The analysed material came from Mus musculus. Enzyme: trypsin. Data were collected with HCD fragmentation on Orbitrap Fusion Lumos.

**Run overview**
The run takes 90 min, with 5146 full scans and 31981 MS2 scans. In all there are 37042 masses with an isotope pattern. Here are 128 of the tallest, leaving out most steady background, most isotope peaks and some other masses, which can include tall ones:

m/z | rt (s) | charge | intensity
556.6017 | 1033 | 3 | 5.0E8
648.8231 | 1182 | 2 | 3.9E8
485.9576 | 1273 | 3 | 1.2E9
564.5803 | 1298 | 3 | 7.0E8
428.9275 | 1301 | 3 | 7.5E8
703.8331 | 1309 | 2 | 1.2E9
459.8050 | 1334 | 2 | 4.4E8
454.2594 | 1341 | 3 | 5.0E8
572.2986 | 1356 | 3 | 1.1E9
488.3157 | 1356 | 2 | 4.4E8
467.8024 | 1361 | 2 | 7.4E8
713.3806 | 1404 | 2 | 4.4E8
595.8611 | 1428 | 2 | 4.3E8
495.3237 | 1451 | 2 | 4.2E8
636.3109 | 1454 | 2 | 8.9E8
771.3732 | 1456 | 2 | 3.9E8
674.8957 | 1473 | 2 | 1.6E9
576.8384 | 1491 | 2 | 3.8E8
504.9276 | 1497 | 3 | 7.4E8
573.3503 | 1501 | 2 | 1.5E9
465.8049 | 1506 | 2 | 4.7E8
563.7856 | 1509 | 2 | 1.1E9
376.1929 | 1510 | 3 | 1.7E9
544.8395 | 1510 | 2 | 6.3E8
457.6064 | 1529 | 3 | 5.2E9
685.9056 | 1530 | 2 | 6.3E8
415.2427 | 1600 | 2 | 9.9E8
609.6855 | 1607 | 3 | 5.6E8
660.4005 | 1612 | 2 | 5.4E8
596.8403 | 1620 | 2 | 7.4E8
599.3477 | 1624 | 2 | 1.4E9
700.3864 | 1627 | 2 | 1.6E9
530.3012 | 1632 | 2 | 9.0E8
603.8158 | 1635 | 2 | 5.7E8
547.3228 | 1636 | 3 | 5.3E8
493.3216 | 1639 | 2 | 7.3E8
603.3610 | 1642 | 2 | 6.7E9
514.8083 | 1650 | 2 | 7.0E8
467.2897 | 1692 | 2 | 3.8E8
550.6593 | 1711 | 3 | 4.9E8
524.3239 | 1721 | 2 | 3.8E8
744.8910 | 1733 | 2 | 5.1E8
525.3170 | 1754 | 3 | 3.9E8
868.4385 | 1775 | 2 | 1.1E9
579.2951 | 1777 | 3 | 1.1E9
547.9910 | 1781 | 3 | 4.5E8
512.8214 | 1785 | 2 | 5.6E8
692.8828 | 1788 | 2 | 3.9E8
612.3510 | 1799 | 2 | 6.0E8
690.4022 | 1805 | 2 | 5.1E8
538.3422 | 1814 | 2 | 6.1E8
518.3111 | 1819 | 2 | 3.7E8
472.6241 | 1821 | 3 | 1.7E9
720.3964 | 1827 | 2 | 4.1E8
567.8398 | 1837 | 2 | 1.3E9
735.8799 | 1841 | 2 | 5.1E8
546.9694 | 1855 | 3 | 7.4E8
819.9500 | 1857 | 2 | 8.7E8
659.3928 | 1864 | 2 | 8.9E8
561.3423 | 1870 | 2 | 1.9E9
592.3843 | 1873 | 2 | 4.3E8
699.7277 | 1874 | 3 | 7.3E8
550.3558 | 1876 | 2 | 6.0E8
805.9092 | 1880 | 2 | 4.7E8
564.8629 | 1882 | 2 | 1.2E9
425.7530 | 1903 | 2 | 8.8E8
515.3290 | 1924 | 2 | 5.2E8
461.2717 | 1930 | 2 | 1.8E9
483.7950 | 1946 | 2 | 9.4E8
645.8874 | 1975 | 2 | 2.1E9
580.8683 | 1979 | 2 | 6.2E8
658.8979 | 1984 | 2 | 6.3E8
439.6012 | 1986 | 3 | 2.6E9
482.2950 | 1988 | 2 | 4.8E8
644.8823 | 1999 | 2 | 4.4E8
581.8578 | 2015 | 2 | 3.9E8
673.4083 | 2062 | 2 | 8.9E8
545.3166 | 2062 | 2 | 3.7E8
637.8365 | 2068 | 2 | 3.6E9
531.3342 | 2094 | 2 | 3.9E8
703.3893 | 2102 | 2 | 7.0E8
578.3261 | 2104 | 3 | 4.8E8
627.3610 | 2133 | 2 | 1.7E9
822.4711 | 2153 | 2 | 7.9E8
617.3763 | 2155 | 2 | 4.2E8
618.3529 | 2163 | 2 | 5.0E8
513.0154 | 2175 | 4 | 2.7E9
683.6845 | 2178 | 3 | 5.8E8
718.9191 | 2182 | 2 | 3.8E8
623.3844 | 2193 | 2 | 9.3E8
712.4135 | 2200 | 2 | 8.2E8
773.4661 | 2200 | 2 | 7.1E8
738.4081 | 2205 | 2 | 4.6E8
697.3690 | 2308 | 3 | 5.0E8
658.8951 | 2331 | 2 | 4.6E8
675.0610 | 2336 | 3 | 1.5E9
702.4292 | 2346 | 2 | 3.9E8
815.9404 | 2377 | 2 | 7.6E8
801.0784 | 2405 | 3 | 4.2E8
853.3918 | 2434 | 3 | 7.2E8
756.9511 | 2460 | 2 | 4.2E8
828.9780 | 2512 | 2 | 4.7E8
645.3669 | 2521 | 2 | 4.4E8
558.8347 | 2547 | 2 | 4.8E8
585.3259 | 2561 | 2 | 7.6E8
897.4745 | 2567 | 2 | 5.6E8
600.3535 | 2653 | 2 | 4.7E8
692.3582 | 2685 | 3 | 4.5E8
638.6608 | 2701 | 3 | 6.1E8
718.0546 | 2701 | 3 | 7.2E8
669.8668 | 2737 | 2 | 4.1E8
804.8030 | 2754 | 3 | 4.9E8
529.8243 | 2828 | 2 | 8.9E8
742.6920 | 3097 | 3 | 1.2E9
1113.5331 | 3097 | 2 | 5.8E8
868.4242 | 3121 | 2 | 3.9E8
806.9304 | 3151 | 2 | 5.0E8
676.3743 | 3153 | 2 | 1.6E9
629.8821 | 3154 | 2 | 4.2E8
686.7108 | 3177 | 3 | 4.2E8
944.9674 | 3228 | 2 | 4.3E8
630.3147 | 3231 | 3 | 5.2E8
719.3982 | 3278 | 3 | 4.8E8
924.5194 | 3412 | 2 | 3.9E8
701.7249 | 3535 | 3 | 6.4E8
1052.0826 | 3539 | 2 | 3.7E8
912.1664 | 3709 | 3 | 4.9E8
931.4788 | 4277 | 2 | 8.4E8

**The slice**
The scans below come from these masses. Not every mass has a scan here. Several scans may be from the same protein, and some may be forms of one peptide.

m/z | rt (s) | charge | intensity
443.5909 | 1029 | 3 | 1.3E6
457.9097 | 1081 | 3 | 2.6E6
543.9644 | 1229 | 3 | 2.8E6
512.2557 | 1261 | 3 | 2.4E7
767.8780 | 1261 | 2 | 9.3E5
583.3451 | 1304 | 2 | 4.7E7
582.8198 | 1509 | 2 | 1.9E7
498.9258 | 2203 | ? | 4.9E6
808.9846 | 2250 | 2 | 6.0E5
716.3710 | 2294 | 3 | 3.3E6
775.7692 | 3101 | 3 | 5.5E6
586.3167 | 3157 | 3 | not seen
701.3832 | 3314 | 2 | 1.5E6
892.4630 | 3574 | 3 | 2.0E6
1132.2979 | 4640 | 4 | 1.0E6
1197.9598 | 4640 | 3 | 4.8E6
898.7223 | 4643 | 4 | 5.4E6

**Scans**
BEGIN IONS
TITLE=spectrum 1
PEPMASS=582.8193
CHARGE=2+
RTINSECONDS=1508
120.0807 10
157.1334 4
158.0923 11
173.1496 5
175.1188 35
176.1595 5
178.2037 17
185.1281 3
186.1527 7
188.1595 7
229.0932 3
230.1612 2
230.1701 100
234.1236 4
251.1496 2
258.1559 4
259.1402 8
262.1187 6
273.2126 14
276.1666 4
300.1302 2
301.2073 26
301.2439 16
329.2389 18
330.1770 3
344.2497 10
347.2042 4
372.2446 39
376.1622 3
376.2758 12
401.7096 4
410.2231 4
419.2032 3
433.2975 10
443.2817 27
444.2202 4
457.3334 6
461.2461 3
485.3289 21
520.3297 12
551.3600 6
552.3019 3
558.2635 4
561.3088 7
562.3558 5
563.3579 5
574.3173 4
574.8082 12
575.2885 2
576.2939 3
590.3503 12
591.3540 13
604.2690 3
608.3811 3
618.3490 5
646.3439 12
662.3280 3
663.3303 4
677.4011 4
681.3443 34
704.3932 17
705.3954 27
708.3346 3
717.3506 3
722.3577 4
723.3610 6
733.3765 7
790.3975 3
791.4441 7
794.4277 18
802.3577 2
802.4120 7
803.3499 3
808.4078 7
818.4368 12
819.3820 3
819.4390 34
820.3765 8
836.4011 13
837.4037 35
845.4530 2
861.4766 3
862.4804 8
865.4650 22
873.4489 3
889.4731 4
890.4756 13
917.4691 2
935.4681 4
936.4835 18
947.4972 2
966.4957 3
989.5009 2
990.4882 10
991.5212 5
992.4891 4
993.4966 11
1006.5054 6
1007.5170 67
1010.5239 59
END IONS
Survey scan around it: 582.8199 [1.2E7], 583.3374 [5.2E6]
Ion assignments: 175.12 (y1), 276.17 (y2), 347.20 (y3), 461.25 (y4), 575.29 (y5), 722.36 (y6), 836.40 (y7), 329.24 (b1), 443.28 (b2), 590.35 (b3), 704.39 (b4), 818.44 (b5), 889.47 (b6), 158.09 (y1-NH3), 258.16 (y2-H2O), 259.14 (y2-NH3), 330.18 (y3-NH3), 444.22 (y4-NH3), 558.26 (y5-NH3), 819.38 (y7-NH3), 301.24 (a1), 562.36 (a3), 861.48 (a6), 300.13 (internal NNA), 376.16 (internal NFN), 120.08 (immonium F), 230.17 (tag ion)
Potential peptides:
#1 [TMT6plex]-VNFNNATR	99%
From: Gamma-butyrobetaine dioxygenase (Bbox1, Q924Y0)

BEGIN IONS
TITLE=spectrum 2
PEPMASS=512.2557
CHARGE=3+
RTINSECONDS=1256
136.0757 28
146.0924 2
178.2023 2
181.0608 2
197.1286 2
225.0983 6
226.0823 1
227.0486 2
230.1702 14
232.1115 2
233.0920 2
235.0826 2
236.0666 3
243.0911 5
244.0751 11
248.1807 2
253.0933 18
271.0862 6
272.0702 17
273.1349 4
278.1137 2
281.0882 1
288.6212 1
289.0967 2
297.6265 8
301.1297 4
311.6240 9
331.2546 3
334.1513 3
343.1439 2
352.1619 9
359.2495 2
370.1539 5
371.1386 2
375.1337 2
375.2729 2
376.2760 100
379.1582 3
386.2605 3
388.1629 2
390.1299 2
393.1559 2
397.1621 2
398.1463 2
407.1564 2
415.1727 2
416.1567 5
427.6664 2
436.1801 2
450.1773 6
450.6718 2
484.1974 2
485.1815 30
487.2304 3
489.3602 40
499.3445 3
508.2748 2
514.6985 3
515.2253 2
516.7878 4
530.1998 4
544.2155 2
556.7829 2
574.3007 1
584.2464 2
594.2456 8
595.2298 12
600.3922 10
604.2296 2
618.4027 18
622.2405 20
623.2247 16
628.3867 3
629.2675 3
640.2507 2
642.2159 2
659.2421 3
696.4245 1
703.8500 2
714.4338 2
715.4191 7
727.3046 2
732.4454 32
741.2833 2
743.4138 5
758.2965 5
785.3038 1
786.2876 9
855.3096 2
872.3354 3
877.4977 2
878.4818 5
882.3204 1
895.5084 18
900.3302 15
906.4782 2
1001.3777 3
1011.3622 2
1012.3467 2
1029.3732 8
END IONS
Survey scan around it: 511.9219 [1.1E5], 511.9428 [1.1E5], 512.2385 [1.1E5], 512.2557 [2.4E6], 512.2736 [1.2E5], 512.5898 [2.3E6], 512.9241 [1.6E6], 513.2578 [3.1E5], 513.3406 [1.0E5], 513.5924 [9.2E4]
Ion assignments: 376.28 (y1), 489.36 (y2), 618.40 (y3), 732.45 (y4), 895.51 (y5), 516.79 (y6++), 574.30 (y7++), 703.85 (y9++), 289.10 (b2), 388.16 (b3), 640.25 (b5), 359.25 (y1-NH3), 600.39 (y3-H2O), 714.43 (y4-H2O), 715.42 (y4-NH3), 877.50 (y5-H2O), 878.48 (y5-NH3), 508.27 (y6-NH3++), 271.09 (b2-H2O), 272.07 (b2-NH3), 370.15 (b3-H2O), 371.14 (b3-NH3), 485.18 (b4-H2O), 622.24 (b5-H2O), 623.22 (b5-NH3), 311.62 (b5-H2O++), 785.30 (b6-H2O), 786.29 (b6-NH3), 393.16 (b6-H2O++), 900.33 (b7-NH3), 450.18 (b7-H2O++), 450.67 (b7-NH3++), 1029.37 (b8-NH3), 514.70 (b8-H2O++), 225.10 (internal DH-CO), 253.09 (internal DH), 273.13 (internal HY-CO), 278.11 (internal YN), 301.13 (internal HY), 352.16 (internal VDH), 375.13 (internal C[Carbamidomethyl]VD), 407.16 (internal YNE), 415.17 (internal HYN), 416.16 (internal DHY), 515.23 (internal VDHY), 530.20 (internal DHYN), 544.22 (internal HYNE), 136.08 (immonium Y), 230.17 (tag ion)
Potential peptides:
#1 QC[Carbamidomethyl]VDHYNEIK[TMT6plex]	99%
From: NADH dehydrogenase [ubiquinone] 1 alpha subcomplex subunit 10, mitochondrial (Ndufa10, Q99LC3)

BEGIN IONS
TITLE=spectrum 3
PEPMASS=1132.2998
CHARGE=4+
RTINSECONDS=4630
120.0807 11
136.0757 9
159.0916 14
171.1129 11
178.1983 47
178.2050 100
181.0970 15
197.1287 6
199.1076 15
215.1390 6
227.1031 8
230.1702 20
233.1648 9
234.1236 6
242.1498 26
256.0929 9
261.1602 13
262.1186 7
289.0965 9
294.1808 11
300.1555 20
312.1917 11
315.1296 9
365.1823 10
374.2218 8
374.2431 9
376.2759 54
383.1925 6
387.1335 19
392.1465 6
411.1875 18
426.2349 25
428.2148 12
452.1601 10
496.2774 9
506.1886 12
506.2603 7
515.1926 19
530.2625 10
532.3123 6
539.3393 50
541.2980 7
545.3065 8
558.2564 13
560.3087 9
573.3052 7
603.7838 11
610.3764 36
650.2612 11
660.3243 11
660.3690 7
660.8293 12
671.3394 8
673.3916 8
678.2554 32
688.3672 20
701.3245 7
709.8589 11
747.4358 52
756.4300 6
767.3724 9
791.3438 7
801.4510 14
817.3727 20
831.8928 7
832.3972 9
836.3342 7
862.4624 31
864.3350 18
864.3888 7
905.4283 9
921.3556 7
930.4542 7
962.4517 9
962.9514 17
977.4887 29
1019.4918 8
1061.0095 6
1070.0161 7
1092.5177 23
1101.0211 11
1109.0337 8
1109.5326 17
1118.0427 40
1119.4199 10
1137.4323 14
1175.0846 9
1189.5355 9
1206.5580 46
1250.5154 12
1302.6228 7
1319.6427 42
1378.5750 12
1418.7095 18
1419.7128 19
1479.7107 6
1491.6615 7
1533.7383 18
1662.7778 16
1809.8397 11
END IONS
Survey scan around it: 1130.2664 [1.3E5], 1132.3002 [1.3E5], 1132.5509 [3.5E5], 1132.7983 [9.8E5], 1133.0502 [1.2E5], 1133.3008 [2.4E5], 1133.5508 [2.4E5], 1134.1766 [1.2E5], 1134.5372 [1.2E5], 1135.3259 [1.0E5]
Ion assignments: 376.28 (y1), 539.34 (y2), 610.38 (y3), 747.44 (y4), 374.22 (y4++), 862.46 (y5), 977.49 (y6), 1092.52 (y7), 1206.56 (y8), 603.78 (y8++), 1319.64 (y9), 660.32 (y9++), 1418.71 (y10), 709.86 (y10++), 1533.74 (y11), 767.37 (y11++), 1662.78 (y12), 831.89 (y12++), 1809.84 (y13), 905.43 (y13++), 962.45 (y14++), 1118.04 (y17++), 242.15 (b2), 428.21 (b4), 541.30 (b5), 688.37 (b6), 801.45 (b7), 1189.54 (y8-NH3), 1302.62 (y9-NH3), 1061.01 (y16-NH3++), 1109.03 (y17-H2O++), 1109.53 (y17-NH3++), 411.19 (b4-NH3), 671.34 (b6-NH3), 660.37 (a6), 171.11 (internal PT-CO), 181.10 (internal PT-H2O), 197.13 (internal TL-H2O), 199.11 (internal PT), 215.14 (internal TL), 227.10 (internal PE), 233.16 (internal LF-CO), 234.12 (internal NF-CO), 261.16 (internal LF), 262.12 (internal NF), 289.10 (internal C[Carbamidomethyl]Q), 294.18 (internal LPT-H2O), 300.16 (internal GEL), 312.19 (internal LPT), 315.13 (internal QGE), 374.24 (internal LFL), 387.13 (internal PEC[Carbamidomethyl]), 392.15 (internal FED), 426.23 (internal PTLN), 452.16 (internal C[Carbamidomethyl]QY), 506.19 (internal NFED), 515.19 (internal PEC[Carbamidomethyl]Q), 573.31 (internal PTLNF), 678.26 (internal PEC[Carbamidomethyl]QY), 864.34 (internal PEC[Carbamidomethyl]QYW), 120.08 (immonium F), 136.08 (immonium Y), 159.09 (immonium W), 230.17 (tag ion), 660.83 (y9++ isotope), 832.40 (y12++ isotope), 962.95 (y14++ isotope), 1419.71 (y10 isotope)
Potential peptides:
#1 LQGELFLPEC[Carbamidomethyl]QYWGSELQLPTLNFEDVLNDDDHAYK[TMT6plex]	99%
From: Gamma-butyrobetaine dioxygenase (Bbox1, Q924Y0)

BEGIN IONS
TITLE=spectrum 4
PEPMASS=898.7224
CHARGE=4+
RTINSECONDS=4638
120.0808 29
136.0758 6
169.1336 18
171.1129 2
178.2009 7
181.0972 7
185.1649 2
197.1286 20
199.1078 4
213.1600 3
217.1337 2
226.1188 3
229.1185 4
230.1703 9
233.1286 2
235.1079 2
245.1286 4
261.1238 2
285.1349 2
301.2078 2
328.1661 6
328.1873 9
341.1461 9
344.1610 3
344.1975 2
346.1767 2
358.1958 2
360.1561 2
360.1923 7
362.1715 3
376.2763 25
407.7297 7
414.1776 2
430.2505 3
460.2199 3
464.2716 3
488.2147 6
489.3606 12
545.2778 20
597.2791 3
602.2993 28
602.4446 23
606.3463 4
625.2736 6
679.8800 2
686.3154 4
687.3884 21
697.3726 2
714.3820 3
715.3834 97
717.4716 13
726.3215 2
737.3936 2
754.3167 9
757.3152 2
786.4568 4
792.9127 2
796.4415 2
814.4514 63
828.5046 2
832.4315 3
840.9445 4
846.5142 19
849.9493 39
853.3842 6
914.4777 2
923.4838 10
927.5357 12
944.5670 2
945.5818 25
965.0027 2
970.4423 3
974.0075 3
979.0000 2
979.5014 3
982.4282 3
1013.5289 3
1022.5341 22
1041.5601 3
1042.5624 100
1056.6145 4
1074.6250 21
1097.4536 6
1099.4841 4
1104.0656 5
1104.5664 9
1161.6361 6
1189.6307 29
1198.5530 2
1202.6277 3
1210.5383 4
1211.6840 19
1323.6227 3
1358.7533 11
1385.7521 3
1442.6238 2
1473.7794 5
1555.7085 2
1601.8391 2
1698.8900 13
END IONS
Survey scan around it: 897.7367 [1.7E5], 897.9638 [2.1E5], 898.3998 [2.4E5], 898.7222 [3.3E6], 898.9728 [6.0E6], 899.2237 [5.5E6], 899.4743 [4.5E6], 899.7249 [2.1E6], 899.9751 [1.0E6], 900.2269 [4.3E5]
Ion assignments: 376.28 (y1), 489.36 (y2), 602.44 (y3), 717.47 (y4), 846.51 (y5), 945.58 (y6), 1074.63 (y7), 1211.68 (y8), 606.35 (y8++), 1358.75 (y9), 679.88 (y9++), 1473.78 (y10), 737.39 (y10++), 1601.84 (y11), 1698.89 (y12), 849.95 (y12++), 923.48 (y13++), 974.01 (y14++), 1022.53 (y15++), 1104.07 (y16++), 301.21 (b1), 430.25 (b2), 545.28 (b3), 602.30 (b4), 715.38 (b5), 814.45 (b6), 927.54 (b7), 1042.56 (b8), 1189.63 (b9), 1385.75 (b11), 828.50 (y5-H2O), 1056.61 (y7-H2O), 792.91 (y11-NH3++), 840.94 (y12-H2O++), 914.48 (y13-H2O++), 965.00 (y14-H2O++), 1013.53 (y15-H2O++), 697.37 (b5-H2O), 796.44 (b6-H2O), 687.39 (a5), 786.46 (a6), 1161.64 (a9), 169.13 (internal PV-CO), 171.11 (internal GI), 181.10 (internal PT-H2O), 185.16 (internal IV-CO), 197.13 (internal PV), 199.11 (internal PT), 213.16 (internal IV), 217.13 (internal FP-CO), 226.12 (internal PQ), 229.12 (internal LD), 233.13 (internal YP-CO), 245.13 (internal FP), 261.12 (internal YP), 285.13 (internal FH), 328.17 (internal PTF-H2O), 328.19 (internal VLD), 341.15 (internal PQD), 344.16 (internal YPT-H2O), 344.20 (internal FPV), 346.18 (internal PTF), 360.16 (internal DFP), 360.19 (internal PVY), 362.17 (internal YPT), 414.18 (internal FHE), 488.21 (internal FPQD), 625.27 (internal PQDFH), 686.32 (internal PTFPQD), 754.32 (internal PQDFHE), 120.08 (immonium F), 136.08 (immonium Y), 230.17 (tag ion), 1104.57 (y16++ isotope)
Potential peptides:
#1 [TMT6plex]-AEDGIVLDFPVYPTFPQDFHEVEDLIK[TMT6plex]	99%
From: Phenazine biosynthesis-like domain-containing protein 1 (Pbld1, Q9DCG6)

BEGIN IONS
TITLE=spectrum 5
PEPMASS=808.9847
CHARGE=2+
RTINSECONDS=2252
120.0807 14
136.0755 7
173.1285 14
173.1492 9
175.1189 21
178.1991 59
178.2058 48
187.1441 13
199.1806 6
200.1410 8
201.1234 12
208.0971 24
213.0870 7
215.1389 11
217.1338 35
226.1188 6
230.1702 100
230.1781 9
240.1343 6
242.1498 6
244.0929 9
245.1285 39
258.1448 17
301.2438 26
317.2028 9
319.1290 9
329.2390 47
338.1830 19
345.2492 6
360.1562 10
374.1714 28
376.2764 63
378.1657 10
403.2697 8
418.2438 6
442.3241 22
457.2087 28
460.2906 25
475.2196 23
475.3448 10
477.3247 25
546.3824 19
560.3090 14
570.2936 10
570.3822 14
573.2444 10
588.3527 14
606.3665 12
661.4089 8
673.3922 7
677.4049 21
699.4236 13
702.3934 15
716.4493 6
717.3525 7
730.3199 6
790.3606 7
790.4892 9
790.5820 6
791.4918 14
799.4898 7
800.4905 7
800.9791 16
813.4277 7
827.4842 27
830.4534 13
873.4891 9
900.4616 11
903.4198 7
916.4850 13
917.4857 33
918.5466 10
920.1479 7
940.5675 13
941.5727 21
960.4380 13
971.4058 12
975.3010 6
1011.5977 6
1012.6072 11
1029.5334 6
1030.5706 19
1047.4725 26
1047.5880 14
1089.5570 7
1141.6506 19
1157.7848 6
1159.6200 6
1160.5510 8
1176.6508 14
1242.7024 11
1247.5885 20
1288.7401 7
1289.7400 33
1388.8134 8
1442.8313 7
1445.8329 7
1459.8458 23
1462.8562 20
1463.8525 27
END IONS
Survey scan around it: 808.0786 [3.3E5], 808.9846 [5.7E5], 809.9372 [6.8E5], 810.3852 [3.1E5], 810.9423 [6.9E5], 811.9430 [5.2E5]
Ion assignments: 376.28 (y1), 477.32 (y2), 606.37 (y3), 677.40 (y4), 790.49 (y5), 918.55 (y6), 1047.59 (y7), 1288.74 (y9), 329.24 (b1), 442.32 (b2), 570.38 (b3), 699.42 (b4), 827.48 (b5), 940.57 (b6), 1011.60 (b7), 588.35 (y3-H2O), 1030.57 (y7-NH3), 301.24 (a1), 799.49 (a5), 230.17 (tag ion), 800.49 (a5 isotope)
Potential peptides:
#1 [TMT6plex]-VLQEQIAETK[TMT6plex]	99%
From: GRIP and coiled-coil domain-containing protein 1 (Gcc1, Q9D4H2)

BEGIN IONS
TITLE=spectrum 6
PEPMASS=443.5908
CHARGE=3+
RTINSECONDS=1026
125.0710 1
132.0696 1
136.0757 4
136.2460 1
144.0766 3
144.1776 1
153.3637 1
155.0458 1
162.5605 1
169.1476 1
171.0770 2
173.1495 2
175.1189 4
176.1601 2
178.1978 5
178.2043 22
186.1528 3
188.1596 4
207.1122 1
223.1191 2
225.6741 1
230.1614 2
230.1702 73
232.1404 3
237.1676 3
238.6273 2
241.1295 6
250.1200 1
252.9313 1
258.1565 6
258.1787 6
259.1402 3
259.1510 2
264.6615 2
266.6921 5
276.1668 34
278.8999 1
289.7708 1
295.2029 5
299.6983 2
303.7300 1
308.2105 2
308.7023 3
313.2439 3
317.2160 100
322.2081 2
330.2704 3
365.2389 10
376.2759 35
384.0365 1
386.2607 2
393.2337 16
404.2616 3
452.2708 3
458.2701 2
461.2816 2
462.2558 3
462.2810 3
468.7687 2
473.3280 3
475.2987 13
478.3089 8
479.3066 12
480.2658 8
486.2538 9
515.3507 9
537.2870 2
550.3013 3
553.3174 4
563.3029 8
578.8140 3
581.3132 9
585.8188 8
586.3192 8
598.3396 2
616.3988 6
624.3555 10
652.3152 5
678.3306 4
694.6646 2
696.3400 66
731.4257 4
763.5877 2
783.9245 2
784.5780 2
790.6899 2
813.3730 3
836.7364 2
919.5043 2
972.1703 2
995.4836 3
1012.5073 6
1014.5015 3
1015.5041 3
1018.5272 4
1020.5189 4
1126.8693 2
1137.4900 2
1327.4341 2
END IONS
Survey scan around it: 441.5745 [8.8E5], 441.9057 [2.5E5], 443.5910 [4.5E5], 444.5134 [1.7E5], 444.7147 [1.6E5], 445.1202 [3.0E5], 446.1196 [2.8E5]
Ion assignments: 376.28 (y1), 266.69 (y2++), 317.22 (y3++), 468.77 (y6++), 393.23 (b1), 480.27 (b2), 581.31 (b3), 696.34 (b4), 515.35 (y2-NH3), 258.18 (y2-NH3++), 616.40 (y3-NH3), 308.21 (y3-H2O++), 308.70 (y3-NH3++), 731.43 (y4-NH3), 919.50 (y6-NH3), 462.26 (b2-H2O), 563.30 (b3-H2O), 678.33 (b4-H2O), 365.24 (a1), 452.27 (a2), 553.32 (a3), 230.16 (internal TR-CO), 258.16 (internal TR), 136.08 (immonium Y), 230.17 (tag ion)
Potential peptides:
#1 [TMT6plex]-YSTDTRK[TMT6plex]	99%
From: Phenazine biosynthesis-like domain-containing protein 1 (Pbld1, Q9DCG6)

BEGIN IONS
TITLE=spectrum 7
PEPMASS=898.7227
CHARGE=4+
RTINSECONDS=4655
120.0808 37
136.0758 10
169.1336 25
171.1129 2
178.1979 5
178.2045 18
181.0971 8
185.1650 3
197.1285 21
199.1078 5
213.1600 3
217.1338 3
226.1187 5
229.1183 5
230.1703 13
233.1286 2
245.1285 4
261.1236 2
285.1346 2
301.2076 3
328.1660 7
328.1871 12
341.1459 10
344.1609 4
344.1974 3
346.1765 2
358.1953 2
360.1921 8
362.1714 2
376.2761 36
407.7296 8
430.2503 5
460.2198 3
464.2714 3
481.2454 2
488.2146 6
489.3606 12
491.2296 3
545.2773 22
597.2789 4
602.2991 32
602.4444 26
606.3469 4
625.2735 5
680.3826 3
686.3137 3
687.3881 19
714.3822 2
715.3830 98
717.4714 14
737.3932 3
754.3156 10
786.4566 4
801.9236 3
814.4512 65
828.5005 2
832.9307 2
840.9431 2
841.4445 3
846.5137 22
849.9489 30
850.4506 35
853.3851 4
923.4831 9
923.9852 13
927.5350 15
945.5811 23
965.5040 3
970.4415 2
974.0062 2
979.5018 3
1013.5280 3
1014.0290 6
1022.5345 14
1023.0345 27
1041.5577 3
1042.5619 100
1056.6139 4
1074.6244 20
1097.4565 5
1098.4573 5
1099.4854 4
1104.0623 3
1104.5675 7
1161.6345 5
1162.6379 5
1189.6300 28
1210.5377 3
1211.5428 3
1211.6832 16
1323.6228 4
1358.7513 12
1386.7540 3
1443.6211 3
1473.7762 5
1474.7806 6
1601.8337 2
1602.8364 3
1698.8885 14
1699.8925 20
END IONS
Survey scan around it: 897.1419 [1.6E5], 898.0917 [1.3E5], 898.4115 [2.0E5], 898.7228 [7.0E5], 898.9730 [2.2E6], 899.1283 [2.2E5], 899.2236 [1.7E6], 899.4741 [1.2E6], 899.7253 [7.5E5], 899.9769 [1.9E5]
Same precursor as scan 4 and at about the same time. Shared peaks include scan 4's y10++, y11, y12, y12++, y13++, y14++, y15++ and y16++.
Ion assignments: 376.28 (y1), 489.36 (y2), 602.44 (y3), 717.47 (y4), 846.51 (y5), 945.58 (y6), 1074.62 (y7), 1211.68 (y8), 606.35 (y8++), 1358.75 (y9), 1473.78 (y10), 737.39 (y10++), 1601.83 (y11), 1698.89 (y12), 849.95 (y12++), 923.48 (y13++), 974.01 (y14++), 1022.53 (y15++), 1104.06 (y16++), 301.21 (b1), 430.25 (b2), 545.28 (b3), 602.30 (b4), 715.38 (b5), 814.45 (b6), 927.54 (b7), 1042.56 (b8), 1189.63 (b9), 828.50 (y5-H2O), 1056.61 (y7-H2O), 840.94 (y12-H2O++), 1013.53 (y15-H2O++), 1014.03 (y15-NH3++), 687.39 (a5), 786.46 (a6), 1161.63 (a9), 169.13 (internal PV-CO), 171.11 (internal GI), 181.10 (internal PT-H2O), 185.17 (internal IV-CO), 197.13 (internal PV), 199.11 (internal PT), 213.16 (internal IV), 217.13 (internal FP-CO), 226.12 (internal PQ), 229.12 (internal LD), 233.13 (internal YP-CO), 245.13 (internal FP), 261.12 (internal YP), 285.13 (internal FH), 328.17 (internal PTF-H2O), 328.19 (internal VLD), 341.15 (internal PQD), 344.16 (internal YPT-H2O), 344.20 (internal FPV), 346.18 (internal PTF), 360.19 (internal PVY), 362.17 (internal YPT), 488.21 (internal FPQD), 625.27 (internal PQDFH), 686.31 (internal PTFPQD), 754.32 (internal PQDFHE), 120.08 (immonium F), 136.08 (immonium Y), 230.17 (tag ion), 841.44 (y12-H2O++ isotope), 850.45 (y12++ isotope), 923.99 (y13++ isotope), 1023.03 (y15++ isotope), 1104.57 (y16++ isotope), 1162.64 (a9 isotope), 1474.78 (y10 isotope), 1602.84 (y11 isotope), 1699.89 (y12 isotope)
Potential peptides:
#1 [TMT6plex]-AEDGIVLDFPVYPTFPQDFHEVEDLIK[TMT6plex]	99%
From: Phenazine biosynthesis-like domain-containing protein 1 (Pbld1, Q9DCG6)

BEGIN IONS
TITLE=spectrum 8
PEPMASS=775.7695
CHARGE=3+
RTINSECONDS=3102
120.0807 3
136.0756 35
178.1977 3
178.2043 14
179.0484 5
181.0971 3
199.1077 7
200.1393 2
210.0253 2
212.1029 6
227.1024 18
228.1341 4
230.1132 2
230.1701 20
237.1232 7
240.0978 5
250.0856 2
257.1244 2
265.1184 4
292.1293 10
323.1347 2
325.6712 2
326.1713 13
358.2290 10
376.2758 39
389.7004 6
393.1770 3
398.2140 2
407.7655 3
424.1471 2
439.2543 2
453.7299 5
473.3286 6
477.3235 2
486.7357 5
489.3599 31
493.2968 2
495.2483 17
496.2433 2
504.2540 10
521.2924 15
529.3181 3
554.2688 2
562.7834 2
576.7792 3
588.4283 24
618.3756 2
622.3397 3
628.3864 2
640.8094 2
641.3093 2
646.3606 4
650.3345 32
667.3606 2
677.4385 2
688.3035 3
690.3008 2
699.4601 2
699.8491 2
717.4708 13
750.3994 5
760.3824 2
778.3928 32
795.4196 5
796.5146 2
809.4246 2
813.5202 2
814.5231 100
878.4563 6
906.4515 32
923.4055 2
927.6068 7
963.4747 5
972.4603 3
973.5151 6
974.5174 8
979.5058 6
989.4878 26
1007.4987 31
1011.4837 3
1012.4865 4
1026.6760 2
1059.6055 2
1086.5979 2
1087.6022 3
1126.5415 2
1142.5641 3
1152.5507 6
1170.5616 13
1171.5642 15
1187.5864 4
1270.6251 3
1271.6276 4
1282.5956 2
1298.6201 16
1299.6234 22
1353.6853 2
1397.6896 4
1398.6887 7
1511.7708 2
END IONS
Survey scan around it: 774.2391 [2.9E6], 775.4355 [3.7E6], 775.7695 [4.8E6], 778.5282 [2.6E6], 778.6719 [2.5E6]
Ion assignments: none made
Potential peptides: no confident match

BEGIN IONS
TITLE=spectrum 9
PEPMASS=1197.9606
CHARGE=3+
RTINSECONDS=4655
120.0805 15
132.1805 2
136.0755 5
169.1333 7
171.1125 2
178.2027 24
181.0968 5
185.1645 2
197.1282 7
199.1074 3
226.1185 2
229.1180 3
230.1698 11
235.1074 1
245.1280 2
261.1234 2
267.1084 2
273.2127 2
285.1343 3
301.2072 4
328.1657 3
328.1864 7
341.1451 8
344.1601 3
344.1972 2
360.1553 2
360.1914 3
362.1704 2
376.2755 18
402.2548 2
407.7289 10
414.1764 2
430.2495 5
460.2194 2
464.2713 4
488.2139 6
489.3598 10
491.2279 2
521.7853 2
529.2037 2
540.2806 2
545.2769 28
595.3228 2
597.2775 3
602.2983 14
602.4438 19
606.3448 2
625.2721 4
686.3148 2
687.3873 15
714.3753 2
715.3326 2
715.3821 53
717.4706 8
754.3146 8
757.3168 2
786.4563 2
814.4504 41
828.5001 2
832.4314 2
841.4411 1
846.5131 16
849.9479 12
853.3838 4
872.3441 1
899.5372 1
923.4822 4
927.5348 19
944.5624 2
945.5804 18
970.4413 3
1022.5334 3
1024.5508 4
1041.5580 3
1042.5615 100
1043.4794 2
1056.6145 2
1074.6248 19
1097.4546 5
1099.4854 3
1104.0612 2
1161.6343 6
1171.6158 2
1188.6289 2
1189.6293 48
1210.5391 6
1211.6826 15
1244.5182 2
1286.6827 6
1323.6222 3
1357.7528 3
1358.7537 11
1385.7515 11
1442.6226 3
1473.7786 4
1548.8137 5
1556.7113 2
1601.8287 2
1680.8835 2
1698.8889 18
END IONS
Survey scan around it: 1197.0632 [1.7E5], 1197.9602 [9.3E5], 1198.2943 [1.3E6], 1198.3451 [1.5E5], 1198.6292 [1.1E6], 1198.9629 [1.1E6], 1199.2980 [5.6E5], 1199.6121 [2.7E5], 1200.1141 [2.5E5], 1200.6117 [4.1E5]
The same neutral mass as scan 4, in a different charge state and at about the same time. Recurring here: scan 4's y9, y10, y11, y12, y12++, y13++, y15++ and y16++.
Ion assignments: 376.28 (y1), 489.36 (y2), 602.44 (y3), 717.47 (y4), 846.51 (y5), 945.58 (y6), 1074.62 (y7), 1211.68 (y8), 606.34 (y8++), 1358.75 (y9), 1473.78 (y10), 1601.83 (y11), 1698.89 (y12), 849.95 (y12++), 923.48 (y13++), 1022.53 (y15++), 1104.06 (y16++), 301.21 (b1), 430.25 (b2), 545.28 (b3), 602.30 (b4), 715.38 (b5), 814.45 (b6), 927.53 (b7), 1042.56 (b8), 1189.63 (b9), 1286.68 (b10), 1385.75 (b11), 1548.81 (b12), 828.50 (y5-H2O), 1056.61 (y7-H2O), 1680.88 (y12-H2O), 841.44 (y12-NH3++), 1024.55 (b8-H2O), 1171.62 (b9-H2O), 273.21 (a1), 402.25 (a2), 687.39 (a5), 786.46 (a6), 899.54 (a7), 1161.63 (a9), 1357.75 (a11), 169.13 (internal PV-CO), 171.11 (internal GI), 181.10 (internal PT-H2O), 197.13 (internal PV), 199.11 (internal PT), 226.12 (internal PQ), 229.12 (internal LD), 245.13 (internal FP), 261.12 (internal YP), 267.11 (internal HE), 285.13 (internal FH), 328.19 (internal VLD), 341.15 (internal PQD), 344.16 (internal YPT-H2O), 344.20 (internal FPV), 360.16 (internal DFP), 360.19 (internal PVY), 362.17 (internal YPT), 414.18 (internal FHE), 488.21 (internal FPQD), 529.20 (internal DFHE), 625.27 (internal PQDFH), 686.31 (internal PTFPQD), 754.31 (internal PQDFHE), 120.08 (immonium F), 136.08 (immonium Y), 230.17 (tag ion)
Potential peptides:
#1 [TMT6plex]-AEDGIVLDFPVYPTFPQDFHEVEDLIK[TMT6plex]	99%
From: Phenazine biosynthesis-like domain-containing protein 1 (Pbld1, Q9DCG6)

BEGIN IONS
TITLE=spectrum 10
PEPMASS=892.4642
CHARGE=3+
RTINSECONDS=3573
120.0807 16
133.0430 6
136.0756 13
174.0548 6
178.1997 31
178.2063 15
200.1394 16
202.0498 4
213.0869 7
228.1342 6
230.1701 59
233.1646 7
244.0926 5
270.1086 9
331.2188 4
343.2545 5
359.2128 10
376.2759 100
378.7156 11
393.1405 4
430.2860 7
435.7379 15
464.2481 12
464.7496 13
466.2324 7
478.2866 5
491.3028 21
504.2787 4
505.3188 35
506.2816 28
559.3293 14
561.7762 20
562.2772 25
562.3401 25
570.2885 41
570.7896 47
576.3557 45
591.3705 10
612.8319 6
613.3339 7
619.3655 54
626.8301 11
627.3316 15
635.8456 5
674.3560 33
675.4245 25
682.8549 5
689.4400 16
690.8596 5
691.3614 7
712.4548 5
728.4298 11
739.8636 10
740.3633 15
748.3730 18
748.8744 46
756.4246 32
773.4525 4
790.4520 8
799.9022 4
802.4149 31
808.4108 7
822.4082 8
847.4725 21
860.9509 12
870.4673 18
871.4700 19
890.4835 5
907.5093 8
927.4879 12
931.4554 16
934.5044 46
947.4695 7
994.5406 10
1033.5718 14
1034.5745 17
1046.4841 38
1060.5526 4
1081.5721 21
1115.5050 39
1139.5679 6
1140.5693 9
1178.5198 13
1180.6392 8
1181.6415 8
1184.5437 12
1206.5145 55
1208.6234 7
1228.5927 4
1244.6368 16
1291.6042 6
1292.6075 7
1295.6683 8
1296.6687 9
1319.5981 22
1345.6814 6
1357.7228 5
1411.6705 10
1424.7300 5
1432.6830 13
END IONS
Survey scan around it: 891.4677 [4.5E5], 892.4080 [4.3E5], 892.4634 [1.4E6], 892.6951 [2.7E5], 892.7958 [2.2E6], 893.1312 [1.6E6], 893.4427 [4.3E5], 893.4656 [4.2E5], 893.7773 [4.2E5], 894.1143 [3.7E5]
Ion assignments: 376.28 (y1), 491.30 (y2), 562.34 (y3), 675.42 (y4), 790.45 (y5), 847.47 (y6), 934.50 (y7), 1033.57 (y8), 1180.64 (y9), 1295.67 (y10), 359.21 (b1), 506.28 (b2), 619.37 (b3), 756.42 (b4), 378.72 (b4++), 870.47 (b5), 435.74 (b5++), 927.49 (b6), 464.25 (b6++), 1139.57 (b8), 570.29 (b8++), 626.83 (b9++), 690.86 (b10++), 748.37 (b11++), 561.78 (b8-NH3++), 739.86 (b11-NH3++), 331.22 (a1), 478.29 (a2), 591.37 (a3), 728.43 (a4), 270.11 (internal GPD), 120.08 (immonium F), 230.17 (tag ion), 464.75 (b6++ isotope), 562.28 (b8-NH3++ isotope), 570.79 (b8++ isotope), 627.33 (b9++ isotope), 691.36 (b10++ isotope), 740.36 (b11-NH3++ isotope), 871.47 (b5 isotope), 1034.57 (y8 isotope), 1181.64 (y9 isotope), 1296.67 (y10 isotope)
Potential peptides:
#1 [TMT6plex]-EFLHNGPDLQDFVSGDLADK[TMT6plex]	99%
From: Lipoyl synthase, mitochondrial (Lias, Q99M04)

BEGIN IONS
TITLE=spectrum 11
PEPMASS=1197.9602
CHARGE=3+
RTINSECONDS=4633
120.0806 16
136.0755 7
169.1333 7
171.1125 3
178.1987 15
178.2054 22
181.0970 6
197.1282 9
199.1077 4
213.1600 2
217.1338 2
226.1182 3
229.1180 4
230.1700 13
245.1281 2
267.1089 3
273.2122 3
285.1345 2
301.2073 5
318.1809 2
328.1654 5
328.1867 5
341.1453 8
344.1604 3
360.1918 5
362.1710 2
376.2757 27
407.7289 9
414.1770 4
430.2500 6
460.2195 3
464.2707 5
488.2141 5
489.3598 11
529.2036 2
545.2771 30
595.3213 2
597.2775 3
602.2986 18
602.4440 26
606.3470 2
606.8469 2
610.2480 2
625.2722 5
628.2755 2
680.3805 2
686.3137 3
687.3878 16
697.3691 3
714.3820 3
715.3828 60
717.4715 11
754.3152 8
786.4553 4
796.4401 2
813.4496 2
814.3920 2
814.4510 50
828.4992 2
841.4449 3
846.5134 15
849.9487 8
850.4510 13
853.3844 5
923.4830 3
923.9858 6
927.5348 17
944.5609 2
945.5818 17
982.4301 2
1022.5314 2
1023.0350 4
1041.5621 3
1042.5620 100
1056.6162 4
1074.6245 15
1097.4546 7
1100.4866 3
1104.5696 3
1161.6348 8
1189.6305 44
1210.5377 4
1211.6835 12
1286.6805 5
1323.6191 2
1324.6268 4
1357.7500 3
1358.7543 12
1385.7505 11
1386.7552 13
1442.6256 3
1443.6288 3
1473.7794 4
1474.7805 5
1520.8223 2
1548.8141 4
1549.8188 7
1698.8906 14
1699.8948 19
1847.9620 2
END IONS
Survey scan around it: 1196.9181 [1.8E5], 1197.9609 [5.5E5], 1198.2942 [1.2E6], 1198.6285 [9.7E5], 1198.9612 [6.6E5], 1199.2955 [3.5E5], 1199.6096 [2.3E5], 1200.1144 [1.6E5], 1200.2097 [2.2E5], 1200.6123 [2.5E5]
Same precursor as scan 9 and at about the same time. Recurring here: that scan's y8, y8++, y9, y10, y12, y12++, y13++ and y15++.
Ion assignments: 376.28 (y1), 489.36 (y2), 602.44 (y3), 717.47 (y4), 846.51 (y5), 945.58 (y6), 1074.62 (y7), 1211.68 (y8), 606.35 (y8++), 1358.75 (y9), 1473.78 (y10), 1698.89 (y12), 849.95 (y12++), 923.48 (y13++), 1022.53 (y15++), 301.21 (b1), 430.25 (b2), 545.28 (b3), 602.30 (b4), 715.38 (b5), 814.45 (b6), 927.53 (b7), 1042.56 (b8), 1189.63 (b9), 1286.68 (b10), 1385.75 (b11), 1548.81 (b12), 828.50 (y5-H2O), 1056.62 (y7-H2O), 697.37 (b5-H2O), 796.44 (b6-H2O), 273.21 (a1), 687.39 (a5), 786.46 (a6), 1161.63 (a9), 1357.75 (a11), 1520.82 (a12), 169.13 (internal PV-CO), 171.11 (internal GI), 181.10 (internal PT-H2O), 197.13 (internal PV), 199.11 (internal PT), 213.16 (internal IV), 217.13 (internal FP-CO), 226.12 (internal PQ), 229.12 (internal LD), 245.13 (internal FP), 267.11 (internal HE), 285.13 (internal FH), 328.19 (internal VLD), 341.15 (internal PQD), 344.16 (internal YPT-H2O), 360.19 (internal PVY), 362.17 (internal YPT), 414.18 (internal FHE), 488.21 (internal FPQD), 529.20 (internal DFHE), 625.27 (internal PQDFH), 686.31 (internal PTFPQD), 754.32 (internal PQDFHE), 120.08 (immonium F), 136.08 (immonium Y), 230.17 (tag ion), 606.85 (y8++ isotope), 850.45 (y12++ isotope), 1023.04 (y15++ isotope), 1386.76 (b11 isotope), 1474.78 (y10 isotope), 1549.82 (b12 isotope), 1699.89 (y12 isotope)
Potential peptides:
#1 [TMT6plex]-AEDGIVLDFPVYPTFPQDFHEVEDLIK[TMT6plex]	99%
From: Phenazine biosynthesis-like domain-containing protein 1 (Pbld1, Q9DCG6)

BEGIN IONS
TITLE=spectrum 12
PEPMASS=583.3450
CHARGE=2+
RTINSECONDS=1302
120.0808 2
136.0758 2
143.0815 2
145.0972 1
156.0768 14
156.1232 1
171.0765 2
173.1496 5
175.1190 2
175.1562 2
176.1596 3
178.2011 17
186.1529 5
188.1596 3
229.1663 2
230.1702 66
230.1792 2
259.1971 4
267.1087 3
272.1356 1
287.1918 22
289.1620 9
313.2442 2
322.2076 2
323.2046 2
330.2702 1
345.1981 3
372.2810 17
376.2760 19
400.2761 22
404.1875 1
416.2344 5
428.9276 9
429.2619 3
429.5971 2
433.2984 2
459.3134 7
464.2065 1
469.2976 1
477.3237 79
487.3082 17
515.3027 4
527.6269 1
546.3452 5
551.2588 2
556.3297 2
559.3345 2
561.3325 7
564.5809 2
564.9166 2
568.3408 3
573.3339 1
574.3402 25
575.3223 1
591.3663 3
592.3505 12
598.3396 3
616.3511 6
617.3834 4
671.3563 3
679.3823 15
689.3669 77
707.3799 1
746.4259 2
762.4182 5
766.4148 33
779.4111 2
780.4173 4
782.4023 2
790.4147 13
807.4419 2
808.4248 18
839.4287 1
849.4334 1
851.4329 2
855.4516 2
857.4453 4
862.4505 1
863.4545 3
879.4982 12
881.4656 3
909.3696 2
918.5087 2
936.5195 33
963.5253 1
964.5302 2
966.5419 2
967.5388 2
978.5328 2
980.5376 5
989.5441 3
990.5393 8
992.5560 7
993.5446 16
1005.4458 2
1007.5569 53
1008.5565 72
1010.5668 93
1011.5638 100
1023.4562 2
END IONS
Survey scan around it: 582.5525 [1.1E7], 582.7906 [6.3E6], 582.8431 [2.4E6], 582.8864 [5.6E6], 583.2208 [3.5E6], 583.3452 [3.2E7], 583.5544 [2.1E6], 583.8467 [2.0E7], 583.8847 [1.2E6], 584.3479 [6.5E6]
Ion assignments: 376.28 (y1), 477.32 (y2), 592.35 (y3), 679.38 (y4), 766.41 (y5), 879.50 (y6), 287.19 (b1), 400.28 (b2), 487.31 (b3), 574.34 (b4), 689.37 (b5), 790.41 (b6), 575.32 (y3-NH3), 469.30 (b3-H2O), 556.33 (b4-H2O), 671.36 (b5-H2O), 259.20 (a1), 372.28 (a2), 459.31 (a3), 546.35 (a4), 762.42 (a6), 230.17 (tag ion)
Potential peptides:
#1 [TMT6plex]-GLSSDTK[TMT6plex]	85%

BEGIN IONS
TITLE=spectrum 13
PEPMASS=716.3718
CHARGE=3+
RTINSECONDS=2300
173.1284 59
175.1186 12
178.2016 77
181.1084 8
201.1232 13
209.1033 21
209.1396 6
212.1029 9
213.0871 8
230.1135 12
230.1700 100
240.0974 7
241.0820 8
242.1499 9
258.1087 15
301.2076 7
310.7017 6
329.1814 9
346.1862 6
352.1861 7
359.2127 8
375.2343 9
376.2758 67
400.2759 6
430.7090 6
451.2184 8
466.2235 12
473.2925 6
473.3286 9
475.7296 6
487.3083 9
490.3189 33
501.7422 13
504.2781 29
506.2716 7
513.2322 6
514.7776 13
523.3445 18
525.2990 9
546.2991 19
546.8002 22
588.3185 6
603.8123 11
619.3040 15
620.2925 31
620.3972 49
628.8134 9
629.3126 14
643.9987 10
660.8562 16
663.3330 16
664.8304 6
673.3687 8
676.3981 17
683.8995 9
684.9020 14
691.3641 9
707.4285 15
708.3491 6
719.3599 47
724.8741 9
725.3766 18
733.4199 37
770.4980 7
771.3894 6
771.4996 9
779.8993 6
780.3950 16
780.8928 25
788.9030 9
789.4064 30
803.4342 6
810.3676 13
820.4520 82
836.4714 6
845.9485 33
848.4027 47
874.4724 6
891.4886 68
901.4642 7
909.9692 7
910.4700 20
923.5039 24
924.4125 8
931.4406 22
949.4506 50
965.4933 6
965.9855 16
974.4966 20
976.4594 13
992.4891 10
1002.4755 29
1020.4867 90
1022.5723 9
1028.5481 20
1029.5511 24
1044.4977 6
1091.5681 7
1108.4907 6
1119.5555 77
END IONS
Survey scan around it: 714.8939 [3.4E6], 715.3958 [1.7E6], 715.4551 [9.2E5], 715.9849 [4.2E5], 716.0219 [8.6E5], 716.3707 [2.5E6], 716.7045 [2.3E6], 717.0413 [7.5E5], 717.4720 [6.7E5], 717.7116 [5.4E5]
Ion assignments: 376.28 (y1), 490.32 (y2), 676.40 (y3), 733.42 (y4), 820.45 (y5), 891.49 (y6), 1028.55 (y7), 514.78 (y7++), 359.21 (b1), 620.29 (b3), 719.36 (b4), 848.40 (b5), 949.45 (b6), 1020.49 (b7), 1119.56 (b8), 628.81 (b9++), 473.29 (y2-NH3), 931.44 (b6-H2O), 1002.48 (b7-H2O), 691.36 (a4), 992.49 (a7), 1091.57 (a8), 173.13 (internal TV-CO), 181.11 (internal HA-CO), 201.12 (internal TV), 209.10 (internal HA), 230.17 (tag ion), 1029.55 (y7 isotope)
Potential peptides:
#1 [TMT6plex]-EC[Carbamidomethyl]TVETAVHASGWNK[TMT6plex]	99%
From: Bcl-2-like protein 13 (Bcl2l13, P59017)

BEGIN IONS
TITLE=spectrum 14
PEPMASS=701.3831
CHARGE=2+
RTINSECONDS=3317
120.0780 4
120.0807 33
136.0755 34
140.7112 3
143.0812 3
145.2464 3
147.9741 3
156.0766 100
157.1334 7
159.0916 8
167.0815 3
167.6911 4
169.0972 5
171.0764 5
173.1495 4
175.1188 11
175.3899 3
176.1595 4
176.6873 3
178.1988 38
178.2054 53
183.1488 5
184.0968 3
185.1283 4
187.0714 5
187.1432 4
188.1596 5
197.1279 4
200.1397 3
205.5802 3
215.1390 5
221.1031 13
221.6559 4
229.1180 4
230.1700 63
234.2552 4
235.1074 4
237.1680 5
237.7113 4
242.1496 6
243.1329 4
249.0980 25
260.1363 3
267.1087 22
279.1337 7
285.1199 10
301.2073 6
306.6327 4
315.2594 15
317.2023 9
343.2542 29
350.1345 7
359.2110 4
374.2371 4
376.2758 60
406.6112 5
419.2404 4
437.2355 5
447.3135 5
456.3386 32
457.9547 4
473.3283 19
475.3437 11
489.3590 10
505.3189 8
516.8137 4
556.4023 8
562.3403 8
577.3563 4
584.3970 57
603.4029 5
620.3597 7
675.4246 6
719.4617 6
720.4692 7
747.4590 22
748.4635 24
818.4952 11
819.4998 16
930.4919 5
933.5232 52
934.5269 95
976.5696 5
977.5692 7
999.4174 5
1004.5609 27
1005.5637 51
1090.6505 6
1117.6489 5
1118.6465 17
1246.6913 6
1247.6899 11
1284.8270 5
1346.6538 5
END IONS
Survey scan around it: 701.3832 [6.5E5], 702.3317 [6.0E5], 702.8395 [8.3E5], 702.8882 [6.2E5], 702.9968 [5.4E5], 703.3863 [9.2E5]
Ion assignments: 156.08 (y1), 285.12 (y2), 343.25 (b1), 456.34 (b2), 584.40 (b3), 747.46 (b4), 818.50 (b5), 933.52 (b6), 1004.56 (b7), 1117.65 (b8), 1246.69 (b9), 267.11 (y2-H2O), 315.26 (a1), 556.40 (a3), 719.46 (a4), 976.57 (a7), 350.13 (internal YAD), 136.08 (immonium Y), 230.17 (tag ion)
Potential peptides:
#1 [TMT6plex]-LLQYADALEH	99%
From: NADH dehydrogenase [ubiquinone] 1 alpha subcomplex subunit 10, mitochondrial (Ndufa10, Q99LC3)

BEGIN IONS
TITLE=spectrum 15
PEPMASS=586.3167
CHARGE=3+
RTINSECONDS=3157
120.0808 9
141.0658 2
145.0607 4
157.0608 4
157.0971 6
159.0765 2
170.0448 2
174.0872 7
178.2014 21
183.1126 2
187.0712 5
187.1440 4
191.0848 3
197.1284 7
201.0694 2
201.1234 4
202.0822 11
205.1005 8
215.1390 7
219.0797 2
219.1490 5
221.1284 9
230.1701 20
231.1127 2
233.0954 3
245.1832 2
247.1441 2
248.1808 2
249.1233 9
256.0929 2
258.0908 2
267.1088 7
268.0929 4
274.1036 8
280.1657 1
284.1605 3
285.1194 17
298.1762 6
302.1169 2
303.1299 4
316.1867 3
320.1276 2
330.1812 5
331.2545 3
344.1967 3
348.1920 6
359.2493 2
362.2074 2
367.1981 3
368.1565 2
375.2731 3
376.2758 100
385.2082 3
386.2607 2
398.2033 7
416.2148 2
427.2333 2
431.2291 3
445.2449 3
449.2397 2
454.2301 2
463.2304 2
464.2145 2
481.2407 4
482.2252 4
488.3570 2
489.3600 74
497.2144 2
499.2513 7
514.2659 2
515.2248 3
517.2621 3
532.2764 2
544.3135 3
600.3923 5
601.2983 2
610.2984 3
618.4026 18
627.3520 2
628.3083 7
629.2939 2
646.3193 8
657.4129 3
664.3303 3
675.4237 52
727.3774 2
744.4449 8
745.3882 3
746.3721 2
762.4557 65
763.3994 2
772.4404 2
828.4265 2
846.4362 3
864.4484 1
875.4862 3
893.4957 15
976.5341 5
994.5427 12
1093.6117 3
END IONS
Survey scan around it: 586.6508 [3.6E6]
Ion assignments: 376.28 (y1), 489.36 (y2), 245.18 (y2++), 618.40 (y3), 675.42 (y4), 762.46 (y5), 893.50 (y6), 994.54 (y7), 1093.61 (y8), 202.08 (b2), 303.13 (b3), 416.21 (b4), 517.26 (b5), 664.33 (b6), 763.40 (b7), 864.45 (b8), 359.25 (y1-NH3), 600.39 (y3-H2O), 657.41 (y4-H2O), 744.44 (y5-H2O), 875.49 (y6-H2O), 976.53 (y7-H2O), 285.12 (b3-H2O), 398.20 (b4-H2O), 499.25 (b5-H2O), 646.32 (b6-H2O), 745.39 (b7-H2O), 746.37 (b7-NH3), 846.44 (b8-H2O), 174.09 (a2), 145.06 (internal SG), 159.08 (internal GE-CO), 183.11 (internal VT-H2O), 187.07 (internal GE), 187.14 (internal TL-CO), 191.08 (internal MS-CO), 197.13 (internal TL-H2O), 201.07 (internal MS-H2O), 201.12 (internal VT), 205.10 (internal TM-CO), 215.14 (internal TL), 219.08 (internal MS), 219.15 (internal FV-CO), 221.13 (internal TF-CO), 231.11 (internal TF-H2O), 233.10 (internal TM), 247.14 (internal FV), 249.12 (internal TF), 256.09 (internal SGE-H2O), 274.10 (internal SGE), 298.18 (internal TLT-H2O), 302.12 (internal TMS-H2O), 316.19 (internal TLT), 320.13 (internal TMS), 330.18 (internal TFV-H2O), 344.20 (internal LTF-H2O), 348.19 (internal TFV), 362.21 (internal LTF), 449.24 (internal TFVT), 120.08 (immonium F), 230.17 (tag ion)
Potential peptides:
#1 NSTLTFVTMSGELK[TMT6plex]	99%
From: Phenazine biosynthesis-like domain-containing protein 1 (Pbld1, Q9DCG6) (or a close relative)

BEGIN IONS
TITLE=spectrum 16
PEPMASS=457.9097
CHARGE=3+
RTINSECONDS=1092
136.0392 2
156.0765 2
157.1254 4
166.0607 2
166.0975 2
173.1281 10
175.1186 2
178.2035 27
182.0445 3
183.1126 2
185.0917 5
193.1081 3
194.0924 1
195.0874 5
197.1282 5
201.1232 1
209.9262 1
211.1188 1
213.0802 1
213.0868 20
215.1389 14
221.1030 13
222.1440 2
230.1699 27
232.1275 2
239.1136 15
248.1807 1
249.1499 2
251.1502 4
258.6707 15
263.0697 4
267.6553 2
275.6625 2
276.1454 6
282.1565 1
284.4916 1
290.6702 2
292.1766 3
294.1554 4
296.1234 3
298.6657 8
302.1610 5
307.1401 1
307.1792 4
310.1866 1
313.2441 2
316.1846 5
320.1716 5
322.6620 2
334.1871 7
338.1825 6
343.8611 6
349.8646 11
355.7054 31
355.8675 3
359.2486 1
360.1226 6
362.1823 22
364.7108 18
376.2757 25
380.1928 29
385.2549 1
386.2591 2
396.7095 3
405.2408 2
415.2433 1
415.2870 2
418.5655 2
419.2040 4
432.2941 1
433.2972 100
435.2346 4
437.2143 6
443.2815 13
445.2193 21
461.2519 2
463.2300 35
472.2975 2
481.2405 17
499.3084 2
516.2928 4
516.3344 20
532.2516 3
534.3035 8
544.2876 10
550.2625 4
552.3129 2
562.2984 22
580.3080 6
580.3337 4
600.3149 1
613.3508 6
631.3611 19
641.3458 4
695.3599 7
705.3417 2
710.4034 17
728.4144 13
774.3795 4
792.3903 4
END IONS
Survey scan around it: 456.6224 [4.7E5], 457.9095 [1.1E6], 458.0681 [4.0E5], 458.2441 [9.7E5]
Ion assignments: 376.28 (y1), 433.30 (y2), 580.33 (y3), 290.67 (y3++), 695.36 (y4), 396.71 (y5++), 380.19 (b3), 481.24 (b4), 580.31 (b5), 792.39 (b7), 359.25 (y1-NH3), 415.29 (y2-H2O), 516.33 (y3-CH4SO), 258.67 (y3-CH4SO++), 282.16 (y3-NH3++), 631.36 (y4-CH4SO), 728.41 (y5-CH4SO), 364.71 (y5-CH4SO++), 362.18 (b3-H2O), 463.23 (b4-H2O), 562.30 (b5-H2O), 774.38 (b7-H2O), 215.14 (a2), 552.31 (a5), 320.17 (internal HTV-H2O), 338.18 (internal HTV), 360.12 (internal PDM[Oxidation]), 435.23 (internal HTVP), 230.17 (tag ion)
Potential peptides:
#1 EIHTVPDM[Oxidation]GK[TMT6plex]	99%
From: Serine/threonine-protein phosphatase 2A activator (Ptpa, P58389)

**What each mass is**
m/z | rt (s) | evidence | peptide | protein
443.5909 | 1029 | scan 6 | [TMT6plex]-YSTDTRK[TMT6plex] | Pbld1
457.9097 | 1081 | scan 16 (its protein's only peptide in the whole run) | EIHTVPDM[Oxidation]GK[TMT6plex] | Ptpa (rests on one peptide)
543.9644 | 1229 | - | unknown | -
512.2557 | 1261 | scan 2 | QC[Carbamidomethyl]VDHYNEIK[TMT6plex] | Ndufa10
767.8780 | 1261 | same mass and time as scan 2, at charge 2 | QC[Carbamidomethyl]VDHYNEIK[TMT6plex] | Ndufa10
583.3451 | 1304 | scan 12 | [TMT6plex]-GLSSDTK[TMT6plex] | -
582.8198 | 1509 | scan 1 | [TMT6plex]-VNFNNATR | Bbox1
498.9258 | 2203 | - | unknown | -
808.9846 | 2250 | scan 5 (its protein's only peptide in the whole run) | [TMT6plex]-VLQEQIAETK[TMT6plex] | Gcc1 (rests on one peptide)
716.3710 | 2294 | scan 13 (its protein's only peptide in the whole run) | [TMT6plex]-EC[Carbamidomethyl]TVETAVHASGWNK[TMT6plex] | Bcl2l13 (rests on one peptide)
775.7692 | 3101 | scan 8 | unknown | -
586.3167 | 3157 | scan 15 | NSTLTFVTMSGELK[TMT6plex] | Pbld1 (or a close relative)
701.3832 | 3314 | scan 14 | [TMT6plex]-LLQYADALEH | Ndufa10
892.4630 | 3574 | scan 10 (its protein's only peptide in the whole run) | [TMT6plex]-EFLHNGPDLQDFVSGDLADK[TMT6plex] | Lias (rests on one peptide)
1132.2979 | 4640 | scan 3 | LQGELFLPEC[Carbamidomethyl]QYWGSELQLPTLNFEDVLNDDDHAYK[TMT6plex] | Bbox1
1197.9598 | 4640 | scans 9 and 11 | [TMT6plex]-AEDGIVLDFPVYPTFPQDFHEVEDLIK[TMT6plex] | Pbld1
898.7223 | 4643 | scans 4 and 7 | [TMT6plex]-AEDGIVLDFPVYPTFPQDFHEVEDLIK[TMT6plex] | Pbld1

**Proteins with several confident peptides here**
- Scans 1 and 3: 2 peptides of Gamma-butyrobetaine dioxygenase (Bbox1, Q924Y0). These scans cover residues 104-139 and 289-296 of its 387 residues.
- Scans 2 and 14: 2 peptides of NADH dehydrogenase [ubiquinone] 1 alpha subcomplex subunit 10, mitochondrial (Ndufa10, Q99LC3). These scans cover residues 140-149 and 182-191 of its 355 residues.
- Scans 4, 6, 7, 9, 11 and 15: 3 peptides of Phenazine biosynthesis-like domain-containing protein 1 (Pbld1, Q9DCG6). These scans cover residues 98-111, 115-141 and 154-160 of its 288 residues. 1 of the peptides could also come from a close relative.